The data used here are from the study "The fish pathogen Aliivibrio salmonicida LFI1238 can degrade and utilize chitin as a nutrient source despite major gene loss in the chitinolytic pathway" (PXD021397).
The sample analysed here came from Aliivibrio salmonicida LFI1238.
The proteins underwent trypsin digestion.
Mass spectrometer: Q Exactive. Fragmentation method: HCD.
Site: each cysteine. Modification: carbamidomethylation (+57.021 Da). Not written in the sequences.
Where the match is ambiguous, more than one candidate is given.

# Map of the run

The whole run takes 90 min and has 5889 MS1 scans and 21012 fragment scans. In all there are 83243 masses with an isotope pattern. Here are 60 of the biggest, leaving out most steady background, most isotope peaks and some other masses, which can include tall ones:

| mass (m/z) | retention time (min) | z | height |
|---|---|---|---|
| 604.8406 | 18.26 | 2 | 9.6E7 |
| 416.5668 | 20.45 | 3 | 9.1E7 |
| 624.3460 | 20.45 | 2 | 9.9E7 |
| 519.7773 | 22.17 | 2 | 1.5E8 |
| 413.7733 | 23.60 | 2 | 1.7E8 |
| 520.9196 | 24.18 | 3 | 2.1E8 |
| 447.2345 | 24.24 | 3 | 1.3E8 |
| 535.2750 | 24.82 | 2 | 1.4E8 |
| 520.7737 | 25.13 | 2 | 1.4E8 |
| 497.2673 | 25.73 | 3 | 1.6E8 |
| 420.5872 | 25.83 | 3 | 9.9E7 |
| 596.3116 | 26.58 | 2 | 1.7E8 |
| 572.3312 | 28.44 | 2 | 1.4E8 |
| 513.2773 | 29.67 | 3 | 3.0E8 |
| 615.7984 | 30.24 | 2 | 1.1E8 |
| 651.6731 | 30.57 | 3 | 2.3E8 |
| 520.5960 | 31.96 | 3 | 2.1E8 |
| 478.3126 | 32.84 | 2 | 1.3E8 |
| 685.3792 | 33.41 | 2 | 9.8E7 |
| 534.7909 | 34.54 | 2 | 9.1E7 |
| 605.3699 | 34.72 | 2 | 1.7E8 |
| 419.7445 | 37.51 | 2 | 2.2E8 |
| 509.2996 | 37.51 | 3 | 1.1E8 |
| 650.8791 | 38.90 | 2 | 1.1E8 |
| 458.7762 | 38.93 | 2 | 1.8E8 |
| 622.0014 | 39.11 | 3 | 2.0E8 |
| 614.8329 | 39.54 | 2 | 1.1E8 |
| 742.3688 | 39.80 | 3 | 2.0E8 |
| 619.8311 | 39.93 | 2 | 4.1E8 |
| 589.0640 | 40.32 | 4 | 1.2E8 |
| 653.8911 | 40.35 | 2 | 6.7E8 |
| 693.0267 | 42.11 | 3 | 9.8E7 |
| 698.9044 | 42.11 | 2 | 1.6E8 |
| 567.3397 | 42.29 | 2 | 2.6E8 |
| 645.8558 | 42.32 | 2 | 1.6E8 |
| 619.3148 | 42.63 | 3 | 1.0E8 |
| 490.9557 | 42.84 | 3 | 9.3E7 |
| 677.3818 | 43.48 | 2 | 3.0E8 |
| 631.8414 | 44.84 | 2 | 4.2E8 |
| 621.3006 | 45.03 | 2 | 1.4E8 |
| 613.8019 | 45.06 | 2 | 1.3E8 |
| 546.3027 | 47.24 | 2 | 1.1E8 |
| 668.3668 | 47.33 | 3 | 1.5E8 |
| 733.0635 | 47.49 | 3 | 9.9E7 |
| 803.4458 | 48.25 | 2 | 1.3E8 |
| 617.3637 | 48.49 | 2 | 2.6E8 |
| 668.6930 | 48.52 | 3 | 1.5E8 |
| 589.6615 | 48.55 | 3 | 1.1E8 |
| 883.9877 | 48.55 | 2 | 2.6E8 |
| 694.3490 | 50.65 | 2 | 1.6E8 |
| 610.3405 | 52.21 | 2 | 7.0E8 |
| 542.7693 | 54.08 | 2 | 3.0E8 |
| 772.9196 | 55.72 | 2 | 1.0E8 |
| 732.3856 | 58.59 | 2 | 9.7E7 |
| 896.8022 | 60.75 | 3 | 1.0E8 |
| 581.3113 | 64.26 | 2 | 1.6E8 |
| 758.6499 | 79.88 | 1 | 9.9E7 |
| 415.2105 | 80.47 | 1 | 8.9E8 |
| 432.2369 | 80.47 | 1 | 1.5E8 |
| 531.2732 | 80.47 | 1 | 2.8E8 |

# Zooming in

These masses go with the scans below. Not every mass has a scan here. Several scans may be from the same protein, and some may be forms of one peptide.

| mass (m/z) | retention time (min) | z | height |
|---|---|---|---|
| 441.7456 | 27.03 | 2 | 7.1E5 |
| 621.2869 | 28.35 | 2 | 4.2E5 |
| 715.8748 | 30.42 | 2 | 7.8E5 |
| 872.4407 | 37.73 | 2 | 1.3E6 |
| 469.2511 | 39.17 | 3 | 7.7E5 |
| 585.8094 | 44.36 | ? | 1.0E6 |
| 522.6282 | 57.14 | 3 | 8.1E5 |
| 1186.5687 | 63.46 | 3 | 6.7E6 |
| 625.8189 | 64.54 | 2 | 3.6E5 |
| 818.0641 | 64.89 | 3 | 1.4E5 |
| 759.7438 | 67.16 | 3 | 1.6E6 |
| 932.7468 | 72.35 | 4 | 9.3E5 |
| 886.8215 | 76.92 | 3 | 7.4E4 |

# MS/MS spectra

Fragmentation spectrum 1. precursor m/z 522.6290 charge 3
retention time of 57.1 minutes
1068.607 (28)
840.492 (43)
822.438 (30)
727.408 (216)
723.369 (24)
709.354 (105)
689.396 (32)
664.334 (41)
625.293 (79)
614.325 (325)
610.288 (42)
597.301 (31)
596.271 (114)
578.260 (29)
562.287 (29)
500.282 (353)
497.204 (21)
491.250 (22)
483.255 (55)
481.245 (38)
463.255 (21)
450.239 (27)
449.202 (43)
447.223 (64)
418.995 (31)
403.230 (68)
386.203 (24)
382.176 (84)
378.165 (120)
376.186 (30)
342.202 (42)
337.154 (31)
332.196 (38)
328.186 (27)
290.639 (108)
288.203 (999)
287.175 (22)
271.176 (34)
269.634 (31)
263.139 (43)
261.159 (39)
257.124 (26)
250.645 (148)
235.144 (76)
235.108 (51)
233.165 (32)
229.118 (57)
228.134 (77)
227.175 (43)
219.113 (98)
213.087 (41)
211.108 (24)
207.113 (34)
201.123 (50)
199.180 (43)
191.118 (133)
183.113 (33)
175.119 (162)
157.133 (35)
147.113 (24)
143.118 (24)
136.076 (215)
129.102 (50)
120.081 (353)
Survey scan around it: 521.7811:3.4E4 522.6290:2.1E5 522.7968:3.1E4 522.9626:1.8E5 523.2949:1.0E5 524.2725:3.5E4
Ions assigned: nothing assigned
Best candidate: no confident match

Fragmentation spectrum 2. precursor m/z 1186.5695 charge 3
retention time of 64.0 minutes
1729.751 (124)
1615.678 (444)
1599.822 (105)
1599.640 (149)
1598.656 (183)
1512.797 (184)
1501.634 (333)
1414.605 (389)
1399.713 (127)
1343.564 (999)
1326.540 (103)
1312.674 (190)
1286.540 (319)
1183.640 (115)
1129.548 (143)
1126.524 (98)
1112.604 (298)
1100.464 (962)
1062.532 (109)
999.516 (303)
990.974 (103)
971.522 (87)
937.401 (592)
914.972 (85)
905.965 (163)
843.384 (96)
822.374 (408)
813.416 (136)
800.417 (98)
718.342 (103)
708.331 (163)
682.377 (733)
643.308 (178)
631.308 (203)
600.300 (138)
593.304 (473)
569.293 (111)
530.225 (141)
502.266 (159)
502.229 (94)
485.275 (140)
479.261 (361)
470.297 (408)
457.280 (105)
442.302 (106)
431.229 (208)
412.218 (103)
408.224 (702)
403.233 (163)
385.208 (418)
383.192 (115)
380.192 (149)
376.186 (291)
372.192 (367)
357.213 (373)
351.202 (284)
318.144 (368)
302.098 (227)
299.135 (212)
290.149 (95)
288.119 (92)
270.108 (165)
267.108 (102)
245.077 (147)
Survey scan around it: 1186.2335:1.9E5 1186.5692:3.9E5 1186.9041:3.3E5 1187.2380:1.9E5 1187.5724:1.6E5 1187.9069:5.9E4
Ions assigned: nothing assigned
Best candidate: unknown
Seems to contain ions of: LKDLPDPGYIAESLSQTINSAGWYDNDNAGFGK [z=3] - 351.20 is y3, 357.21 is b3, 408.22 is y4, 470.30 is b4, 479.26 is y5, 593.30 is y6, 682.38 is b6, 708.33 is y7, 822.37 is y8, 937.40 is y9, 999.52 is b9, 1100.46 is y10, 1112.60 is b10, 1183.64 is b11, 1286.54 is y11, 1312.67 is b12, 1343.56 is y12, 1399.71 is b13, 1414.61 is y13, 1501.63 is y14, 1512.80 is b14, 1599.82 is b15, 1615.68 is y15

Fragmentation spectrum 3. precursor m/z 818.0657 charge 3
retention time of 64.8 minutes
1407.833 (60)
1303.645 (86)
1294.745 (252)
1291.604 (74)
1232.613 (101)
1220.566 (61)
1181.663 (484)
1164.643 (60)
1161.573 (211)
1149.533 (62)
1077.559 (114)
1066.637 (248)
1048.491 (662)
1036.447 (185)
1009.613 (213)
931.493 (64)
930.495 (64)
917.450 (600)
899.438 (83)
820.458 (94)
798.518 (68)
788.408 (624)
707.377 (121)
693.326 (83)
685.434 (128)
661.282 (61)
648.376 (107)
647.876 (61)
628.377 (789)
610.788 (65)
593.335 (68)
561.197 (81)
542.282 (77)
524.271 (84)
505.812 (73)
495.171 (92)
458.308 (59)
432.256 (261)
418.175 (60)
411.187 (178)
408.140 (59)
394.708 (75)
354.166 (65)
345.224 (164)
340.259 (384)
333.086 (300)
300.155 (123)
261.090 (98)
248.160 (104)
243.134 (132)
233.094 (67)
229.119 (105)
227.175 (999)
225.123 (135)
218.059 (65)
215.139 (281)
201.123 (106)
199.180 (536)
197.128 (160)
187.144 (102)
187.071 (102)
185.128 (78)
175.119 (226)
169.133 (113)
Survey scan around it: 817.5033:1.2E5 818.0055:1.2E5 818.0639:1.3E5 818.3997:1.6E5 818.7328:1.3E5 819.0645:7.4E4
Ions assigned: 175.12 is y1 +R, 432.26 is y4 +GTV, 628.38 is y6 +PV, 788.41 is y7 +C, 394.71 is y7 2+, 917.45 is y8 +E, 1048.49 is y9 +M, 1161.57 is y10 +I, 1232.61 is y11 +A, 1303.65 is y12 +A, 243.13 is b2 +EL, 542.28 is b5 +EGL, 1036.45 is b9, 1149.53 is b10 +I, 1220.57 is b11 +A, 1291.60 is b12 +A, 899.44 is y8-H2O, 225.12 is b2-H2O, 354.17 is b3-H2O, 411.19 is b4-H2O, 524.27 is b5-H2O, 215.14 is a2, 169.13 is int PV-CO, 185.13 is int IA, 187.07 is int EG, 197.13 is int PV, 201.12 is int LS, 229.12 is int DI, 233.09 is int ME-CO, 261.09 is int ME, 300.16 is int LEG, 408.14 is int YED, 495.17 is int SYED
Best candidate: ELEGLSYEDIAAIMECPVGTVR - 99%
Source protein: RNA polymerase sigma factor (rpoE, B6EKN5)
Apparently also in the isolation window: CGDIDPAIIFHLHDALGYSVEQINTMLTK [z=4] - 218.06 is b2, 248.16 is y2, 333.09 is b3, 561.20 is b5, 593.34 is y5, 707.38 is y6, 820.46 is y7, 1077.56 is y9

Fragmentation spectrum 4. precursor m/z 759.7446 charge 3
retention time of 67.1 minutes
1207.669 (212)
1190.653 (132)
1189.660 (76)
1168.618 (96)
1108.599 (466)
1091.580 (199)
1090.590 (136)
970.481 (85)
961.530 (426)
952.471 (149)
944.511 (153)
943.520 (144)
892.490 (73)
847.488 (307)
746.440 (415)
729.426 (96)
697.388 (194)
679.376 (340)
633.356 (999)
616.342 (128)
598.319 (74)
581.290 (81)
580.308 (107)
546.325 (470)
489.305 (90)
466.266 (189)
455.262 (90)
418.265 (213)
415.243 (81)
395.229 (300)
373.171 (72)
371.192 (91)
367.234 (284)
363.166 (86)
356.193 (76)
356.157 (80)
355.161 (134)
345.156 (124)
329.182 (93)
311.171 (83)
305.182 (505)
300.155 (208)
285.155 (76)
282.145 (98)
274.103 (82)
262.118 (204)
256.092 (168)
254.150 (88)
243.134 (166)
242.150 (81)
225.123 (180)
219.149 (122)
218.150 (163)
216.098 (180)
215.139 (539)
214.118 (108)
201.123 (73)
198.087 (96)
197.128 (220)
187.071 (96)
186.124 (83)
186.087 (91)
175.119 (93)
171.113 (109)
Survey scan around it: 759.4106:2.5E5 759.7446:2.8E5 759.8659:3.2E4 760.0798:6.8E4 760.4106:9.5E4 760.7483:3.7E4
Ions assigned: 218.15 is y2 +AK, 305.18 is y3 +S, 418.27 is y4 +L, 489.31 is y5 +A, 546.33 is y6 +G, 633.36 is y7 +S, 746.44 is y8 +L, 847.49 is y9 +T, 961.53 is y10 +N, 1108.60 is y11 +F, 1207.67 is y12 +V, 243.13 is b2 +EI, 300.16 is b3 +G, 598.32 is b6 +LAN, 697.39 is b7 +V, 970.48 is b10 +GES, 1168.62 is b12 +VV, 201.12 is y2-NH3, 415.24 is y9-H2O 2+, 943.52 is y10-H2O, 944.51 is y10-NH3, 1090.59 is y11-H2O, 1091.58 is y11-NH3, 1189.66 is y12-H2O, 225.12 is b2-H2O, 282.15 is b3-H2O, 395.23 is b4-H2O, 466.27 is b5-H2O, 580.31 is b6-H2O, 581.29 is b6-NH3, 679.38 is b7-H2O, 952.47 is b10-H2O, 215.14 is a2, 171.11 is int IG, 186.09 is int AN, 186.12 is int NV-CO, 187.07 is int GE, 198.09 is int NT-H2O, 214.12 is int NV, 216.10 is int NT, 242.15 is int GLA, 256.09 is int GES-H2O, 262.12 is int FN, 274.10 is int GES, 285.16 is int ANV, 311.17 is int NTL-H2O, 329.18 is int NTL, 345.16 is int FNT-H2O, 356.19 is int GLAN, 363.17 is int FNT, 373.17 is int VGES, 1190.65 is y12-H2O isotope
Best candidate: EIGLANVGESVVFNTLSGALSAK via the M+1 peak - 99%
Source protein: Phenazine biosynthesis-like protein (VSAL_I1506, B6EL91)

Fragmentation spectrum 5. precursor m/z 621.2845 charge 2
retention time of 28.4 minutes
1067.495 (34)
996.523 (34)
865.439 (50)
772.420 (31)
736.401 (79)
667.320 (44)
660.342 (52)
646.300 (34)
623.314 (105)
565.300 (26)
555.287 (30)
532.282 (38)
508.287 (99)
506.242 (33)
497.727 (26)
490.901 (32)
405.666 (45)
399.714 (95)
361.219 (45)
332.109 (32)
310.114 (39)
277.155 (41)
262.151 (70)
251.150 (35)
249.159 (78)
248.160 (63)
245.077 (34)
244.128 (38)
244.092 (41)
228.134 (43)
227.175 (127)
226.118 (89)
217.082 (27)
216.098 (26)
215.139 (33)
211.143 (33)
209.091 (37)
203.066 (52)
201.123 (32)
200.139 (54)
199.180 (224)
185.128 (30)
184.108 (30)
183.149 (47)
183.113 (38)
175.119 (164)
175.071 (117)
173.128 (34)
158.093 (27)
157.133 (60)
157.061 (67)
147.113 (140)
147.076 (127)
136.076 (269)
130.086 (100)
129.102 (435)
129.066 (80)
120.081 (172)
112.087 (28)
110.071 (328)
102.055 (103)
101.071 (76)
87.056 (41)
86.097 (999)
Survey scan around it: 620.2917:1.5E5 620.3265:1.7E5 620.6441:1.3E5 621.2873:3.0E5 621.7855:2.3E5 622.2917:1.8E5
Ions assigned: 175.12 is y1 +R, 262.15 is y2 +S, 361.22 is y3 +V, 508.29 is y4 +F, 623.31 is y5 +D, 736.40 is y6 +L, 865.44 is y7 +E, 1067.50 is y9 +SD, 175.07 is b2 +SS, 158.09 is y1-NH3, 157.06 is b2-H2O, 244.09 is b3-H2O, 147.08 is a2, 332.11 is int SDE, 86.10 is L/I immonium, 102.06 is E immonium, 112.09 is R-NH3 immonium, 120.08 is F immonium
Best candidate: SSSDELDFVSR - 99%
Source protein: Phenazine biosynthesis-like protein (VSAL_I1506, B6EL91)

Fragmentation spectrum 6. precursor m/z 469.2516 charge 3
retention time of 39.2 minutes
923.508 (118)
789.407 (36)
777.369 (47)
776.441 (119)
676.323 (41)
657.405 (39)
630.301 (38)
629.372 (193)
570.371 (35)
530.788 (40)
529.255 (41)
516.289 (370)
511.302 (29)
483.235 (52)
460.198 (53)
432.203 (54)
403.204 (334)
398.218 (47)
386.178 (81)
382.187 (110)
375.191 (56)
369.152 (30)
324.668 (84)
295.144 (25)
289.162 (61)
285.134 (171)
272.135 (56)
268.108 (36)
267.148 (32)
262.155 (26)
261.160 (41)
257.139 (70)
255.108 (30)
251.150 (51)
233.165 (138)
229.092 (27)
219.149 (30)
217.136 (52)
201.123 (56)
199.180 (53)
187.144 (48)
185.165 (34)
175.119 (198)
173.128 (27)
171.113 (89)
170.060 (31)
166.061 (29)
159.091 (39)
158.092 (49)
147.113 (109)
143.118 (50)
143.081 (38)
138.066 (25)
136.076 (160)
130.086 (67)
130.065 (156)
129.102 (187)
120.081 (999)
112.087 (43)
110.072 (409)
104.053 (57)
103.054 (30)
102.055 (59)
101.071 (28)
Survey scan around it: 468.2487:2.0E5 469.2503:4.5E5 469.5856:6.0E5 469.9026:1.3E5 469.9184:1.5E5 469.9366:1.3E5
Ions assigned: 175.12 is y1 +R, 289.16 is y2 +N, 403.20 is y3 +N, 516.29 is y4 +I, 629.37 is y5 +L, 776.44 is y6 +F, 923.51 is y7 +F, 530.79 is y8 2+ +H, 483.24 is b4, 630.30 is b5 +F, 777.37 is b6 +F, 158.09 is y1-NH3, 272.14 is y2-NH3, 386.18 is y3-NH3, 171.11 is a2, 229.09 is int NN, 233.17 is int FL-CO, 257.14 is int FH-CO, 261.16 is int FL, 267.15 is int FF-CO, 285.13 is int FH, 295.14 is int FF, 382.19 is int PFH, 432.20 is int FHF, 529.26 is int PFHF, 676.32 is int PFHFF, 789.41 is int PFHFFL, 110.07 is H immonium, 112.09 is R-NH3 immonium, 120.08 is F immonium
Best candidate: TPFHFFLINNR - 99%
Source protein: Putative beta-barrel assembly-enhancing protease (VSAL_I2384, B6EJT7)

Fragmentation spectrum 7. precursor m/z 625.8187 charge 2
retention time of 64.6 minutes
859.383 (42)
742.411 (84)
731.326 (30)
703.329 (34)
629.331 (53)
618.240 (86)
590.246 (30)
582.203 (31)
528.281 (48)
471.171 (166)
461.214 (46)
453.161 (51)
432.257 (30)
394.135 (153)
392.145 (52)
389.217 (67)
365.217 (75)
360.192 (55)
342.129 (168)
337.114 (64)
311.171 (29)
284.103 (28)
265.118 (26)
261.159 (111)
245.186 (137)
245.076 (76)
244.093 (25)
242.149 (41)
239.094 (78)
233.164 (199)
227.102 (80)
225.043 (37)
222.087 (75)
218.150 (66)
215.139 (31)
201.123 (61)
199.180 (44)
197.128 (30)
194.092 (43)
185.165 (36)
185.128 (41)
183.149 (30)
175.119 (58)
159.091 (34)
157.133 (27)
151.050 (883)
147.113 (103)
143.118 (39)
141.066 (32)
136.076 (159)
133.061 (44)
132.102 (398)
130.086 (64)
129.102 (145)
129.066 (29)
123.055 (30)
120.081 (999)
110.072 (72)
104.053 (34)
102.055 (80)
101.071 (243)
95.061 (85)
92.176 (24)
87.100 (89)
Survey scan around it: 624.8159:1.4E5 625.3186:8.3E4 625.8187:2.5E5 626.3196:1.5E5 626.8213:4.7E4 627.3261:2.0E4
Ions assigned: 132.10 is y1 +I, 245.19 is y2 +L, 261.16 is b2 +FL, 389.22 is b3 +Q, 859.38 is b7, 233.16 is a2, 342.13 is int PED, 392.15 is int DEF, 471.17 is int PEDE, 618.24 is int PEDEF, 731.33 is int PEDEFL, 101.07 is Q immonium, 102.06 is E immonium, 120.08 is F immonium
Best candidate: FLQPEDEFLI - 98%
Source protein: Pimeloyl-[acyl-carrier protein] methyl ester esterase (bioH, B6EPQ0)

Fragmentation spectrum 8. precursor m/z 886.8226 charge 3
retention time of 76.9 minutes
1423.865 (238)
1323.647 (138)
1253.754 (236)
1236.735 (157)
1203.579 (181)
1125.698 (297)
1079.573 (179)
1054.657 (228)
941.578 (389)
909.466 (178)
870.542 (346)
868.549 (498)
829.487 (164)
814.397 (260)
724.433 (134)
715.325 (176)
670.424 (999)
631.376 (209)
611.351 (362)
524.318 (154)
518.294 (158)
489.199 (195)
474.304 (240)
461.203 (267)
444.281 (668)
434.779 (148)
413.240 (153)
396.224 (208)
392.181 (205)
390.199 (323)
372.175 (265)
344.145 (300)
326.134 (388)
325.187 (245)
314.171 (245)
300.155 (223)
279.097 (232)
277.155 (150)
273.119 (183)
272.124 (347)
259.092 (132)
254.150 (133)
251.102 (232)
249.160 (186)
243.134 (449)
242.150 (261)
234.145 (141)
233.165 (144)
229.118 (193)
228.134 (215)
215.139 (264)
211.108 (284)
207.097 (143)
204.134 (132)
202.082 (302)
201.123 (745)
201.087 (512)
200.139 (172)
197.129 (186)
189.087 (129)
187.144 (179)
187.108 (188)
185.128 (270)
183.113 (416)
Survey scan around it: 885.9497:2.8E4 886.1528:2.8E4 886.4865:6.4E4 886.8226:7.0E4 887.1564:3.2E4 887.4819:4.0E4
Ions assigned: nothing assigned
Best candidate: not identified

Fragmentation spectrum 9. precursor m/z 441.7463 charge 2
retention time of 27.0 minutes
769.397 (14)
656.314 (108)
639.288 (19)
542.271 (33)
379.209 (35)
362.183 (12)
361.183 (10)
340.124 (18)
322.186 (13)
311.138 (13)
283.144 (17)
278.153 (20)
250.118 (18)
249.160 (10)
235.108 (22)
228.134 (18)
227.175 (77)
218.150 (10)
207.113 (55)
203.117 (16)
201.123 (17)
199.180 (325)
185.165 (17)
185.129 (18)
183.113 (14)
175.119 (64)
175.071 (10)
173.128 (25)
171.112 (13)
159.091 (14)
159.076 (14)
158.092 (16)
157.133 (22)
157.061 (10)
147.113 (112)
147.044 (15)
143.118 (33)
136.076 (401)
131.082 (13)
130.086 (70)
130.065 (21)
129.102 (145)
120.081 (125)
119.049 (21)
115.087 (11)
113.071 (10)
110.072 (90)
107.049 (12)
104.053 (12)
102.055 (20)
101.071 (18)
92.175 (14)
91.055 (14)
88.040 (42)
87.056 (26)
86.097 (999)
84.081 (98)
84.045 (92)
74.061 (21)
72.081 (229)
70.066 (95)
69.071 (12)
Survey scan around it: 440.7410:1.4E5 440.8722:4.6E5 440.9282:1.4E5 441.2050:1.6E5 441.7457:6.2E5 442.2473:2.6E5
Ions assigned: 175.12 is y1 +R, 322.19 is y2 +F, 379.21 is y3 +G, 542.27 is y4 +Y, 656.31 is y5 +N, 769.40 is y6 +L, 227.18 is b2 +LL, 158.09 is y1-NH3, 362.18 is y3-NH3, 639.29 is y5-NH3, 199.18 is a2, 228.13 is int LN, 86.10 is L/I immonium, 87.06 is N immonium, 120.08 is F immonium, 136.08 is Y immonium
Best candidate: LLNYGFR - 99%
Source protein: serine-type D-Ala-D-Ala carboxypeptidase (dacA, B6EIF6)

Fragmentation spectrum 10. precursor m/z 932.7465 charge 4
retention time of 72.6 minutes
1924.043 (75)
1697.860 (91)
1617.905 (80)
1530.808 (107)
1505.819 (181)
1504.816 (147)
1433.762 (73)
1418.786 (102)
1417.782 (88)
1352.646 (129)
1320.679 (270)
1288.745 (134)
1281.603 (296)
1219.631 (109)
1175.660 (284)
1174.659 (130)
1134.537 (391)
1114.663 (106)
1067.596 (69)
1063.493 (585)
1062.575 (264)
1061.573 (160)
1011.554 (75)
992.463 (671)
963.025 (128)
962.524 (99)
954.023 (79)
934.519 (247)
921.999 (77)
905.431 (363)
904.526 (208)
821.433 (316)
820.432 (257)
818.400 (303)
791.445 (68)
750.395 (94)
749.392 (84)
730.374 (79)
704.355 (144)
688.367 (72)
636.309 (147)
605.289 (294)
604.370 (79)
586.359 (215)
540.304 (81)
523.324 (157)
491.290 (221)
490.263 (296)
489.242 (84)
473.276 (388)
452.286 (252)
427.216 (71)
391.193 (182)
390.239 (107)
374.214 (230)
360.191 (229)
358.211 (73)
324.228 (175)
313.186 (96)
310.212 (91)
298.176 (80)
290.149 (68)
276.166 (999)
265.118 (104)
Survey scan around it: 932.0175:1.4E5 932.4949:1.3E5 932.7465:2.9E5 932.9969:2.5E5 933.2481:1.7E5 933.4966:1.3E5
Ions assigned: nothing assigned
Best candidate: none found

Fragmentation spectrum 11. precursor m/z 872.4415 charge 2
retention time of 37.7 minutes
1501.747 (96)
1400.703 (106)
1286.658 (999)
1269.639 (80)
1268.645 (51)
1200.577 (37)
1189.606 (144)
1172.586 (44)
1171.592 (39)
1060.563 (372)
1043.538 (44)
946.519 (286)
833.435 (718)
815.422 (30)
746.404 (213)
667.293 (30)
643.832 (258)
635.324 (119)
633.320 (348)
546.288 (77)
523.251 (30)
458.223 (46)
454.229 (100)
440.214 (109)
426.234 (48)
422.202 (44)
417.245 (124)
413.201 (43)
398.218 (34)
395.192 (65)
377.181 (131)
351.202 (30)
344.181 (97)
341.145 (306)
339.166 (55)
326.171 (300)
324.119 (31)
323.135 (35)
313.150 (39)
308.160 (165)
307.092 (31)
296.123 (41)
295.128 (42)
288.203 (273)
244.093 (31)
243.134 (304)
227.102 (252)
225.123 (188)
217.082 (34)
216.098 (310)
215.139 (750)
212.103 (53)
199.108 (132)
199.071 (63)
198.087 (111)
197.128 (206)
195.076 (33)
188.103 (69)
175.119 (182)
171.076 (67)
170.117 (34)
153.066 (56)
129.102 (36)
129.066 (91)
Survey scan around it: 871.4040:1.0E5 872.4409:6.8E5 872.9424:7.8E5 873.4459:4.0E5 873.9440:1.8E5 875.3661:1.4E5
Ions assigned: 175.12 is y1 +R, 288.20 is y2 +L, 417.25 is y3 +E, 546.29 is y4 +E, 633.32 is y5 +S, 746.40 is y6 +L, 833.44 is y7 +S, 946.52 is y8 +L, 1060.56 is y9 +N, 1189.61 is y10 +E, 1286.66 is y11 +P, 643.83 is y11 2+, 1400.70 is y12 +N, 1501.75 is y13 +T, 243.13 is b2 +EI, 344.18 is b3 +T, 458.22 is b4 +N, 815.42 is y7-H2O, 1043.54 is y9-NH3, 1171.59 is y10-H2O, 1172.59 is y10-NH3, 1268.65 is y11-H2O, 1269.64 is y11-NH3, 635.32 is y11-NH3 2+, 225.12 is b2-H2O, 326.17 is b3-H2O, 440.21 is b4-H2O, 667.29 is b6-NH3, 215.14 is a2, 188.10 is int TN-CO, 198.09 is int TN-H2O, 199.07 is int SE-H2O, 199.11 is int PE-CO, 212.10 is int NP, 216.10 is int TN, 217.08 is int SE, 227.10 is int PE, 244.09 is int EN, 313.15 is int TNP, 323.14 is int NPE-H2O, 341.15 is int NPE, 426.23 is int ITNP, 454.23 is int PENL
Best candidate: EITNPENLSLSEELR - 99%
Source protein: RNA polymerase sigma factor (rpoE, B6EKN5)

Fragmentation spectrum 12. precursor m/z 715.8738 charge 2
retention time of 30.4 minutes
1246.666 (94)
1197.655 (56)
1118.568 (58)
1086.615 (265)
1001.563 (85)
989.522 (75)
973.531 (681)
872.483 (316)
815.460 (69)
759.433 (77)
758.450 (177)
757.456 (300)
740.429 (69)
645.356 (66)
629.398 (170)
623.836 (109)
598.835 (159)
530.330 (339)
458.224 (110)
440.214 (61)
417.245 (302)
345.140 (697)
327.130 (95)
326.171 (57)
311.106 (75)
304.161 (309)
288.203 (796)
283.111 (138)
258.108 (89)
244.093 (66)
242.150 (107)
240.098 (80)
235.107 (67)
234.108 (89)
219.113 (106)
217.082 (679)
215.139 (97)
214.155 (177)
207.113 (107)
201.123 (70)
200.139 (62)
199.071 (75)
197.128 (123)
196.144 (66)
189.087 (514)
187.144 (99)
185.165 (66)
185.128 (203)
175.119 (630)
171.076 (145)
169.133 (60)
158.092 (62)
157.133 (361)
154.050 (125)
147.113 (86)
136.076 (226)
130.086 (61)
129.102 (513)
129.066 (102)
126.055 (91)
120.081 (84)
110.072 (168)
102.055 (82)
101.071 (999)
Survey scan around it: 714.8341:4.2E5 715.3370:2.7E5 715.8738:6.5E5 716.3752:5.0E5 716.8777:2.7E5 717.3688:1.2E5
Ions assigned: 175.12 is y1 +R, 304.16 is y2 +E, 417.25 is y3 +I, 530.33 is y4 +L, 629.40 is y5 +V, 757.46 is y6 +Q, 872.48 is y7 +D, 973.53 is y8 +T, 1086.62 is y9 +L, 217.08 is b2 +SE, 345.14 is b3 +Q, 458.22 is b4 +L, 158.09 is y1-NH3, 740.43 is y6-NH3, 1197.66 is y10-NH3, 598.84 is y10-H2O 2+, 199.07 is b2-H2O, 327.13 is b3-H2O, 440.21 is b4-H2O, 189.09 is a2, 187.14 is int LT-CO, 197.13 is int LT-H2O, 214.16 is int QL-CO, 215.14 is int LT, 240.10 is int EQ-H2O, 242.15 is int QL, 244.09 is int DQ, 258.11 is int EQ, 101.07 is Q immonium, 102.06 is E immonium
Best candidate: SEQLTDQVLIER - 90%
Source protein: RNA polymerase sigma factor (rpoE, B6EKN5)

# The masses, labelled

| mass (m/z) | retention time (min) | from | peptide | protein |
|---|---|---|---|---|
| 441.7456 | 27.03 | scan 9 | LLNYGFR | dacA |
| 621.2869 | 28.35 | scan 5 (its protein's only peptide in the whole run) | SSSDELDFVSR | Phenazine biosynthesis-like protein (B6EL91) (rests on one peptide) |
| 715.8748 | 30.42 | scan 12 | SEQLTDQVLIER | rpoE |
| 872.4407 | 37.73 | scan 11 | EITNPENLSLSEELR | rpoE |
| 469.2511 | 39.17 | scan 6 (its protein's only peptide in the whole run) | TPFHFFLINNR | Putative beta-barrel assembly-enhancing protease (B6EJT7) (rests on one peptide) |
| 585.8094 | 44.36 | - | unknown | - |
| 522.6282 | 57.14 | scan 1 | unknown | - |
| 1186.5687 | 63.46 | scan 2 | unknown | - |
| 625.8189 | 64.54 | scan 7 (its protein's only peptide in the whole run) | FLQPEDEFLI | bioH (rests on one peptide) |
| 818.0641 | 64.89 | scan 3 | ELEGLSYEDIAAIMECPVGTVR | rpoE |
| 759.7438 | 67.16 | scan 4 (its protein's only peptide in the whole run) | EIGLANVGESVVFNTLSGALSAK via the M+1 peak | Phenazine biosynthesis-like protein (B6EL91) (rests on one peptide) |
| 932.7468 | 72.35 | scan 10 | unknown | - |
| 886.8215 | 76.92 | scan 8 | unknown | - |

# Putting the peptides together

- Scans 3, 11 and 12: 3 peptides of RNA polymerase sigma factor (rpoE, B6EKN5). These scans cover residues 2-13, 115-129 and 151-172 of its 192 residues.
- Scans 4 and 5: 2 peptides of Phenazine biosynthesis-like protein (VSAL_I1506, B6EL91). These scans cover residues 82-104 and 184-194 of its 266 residues.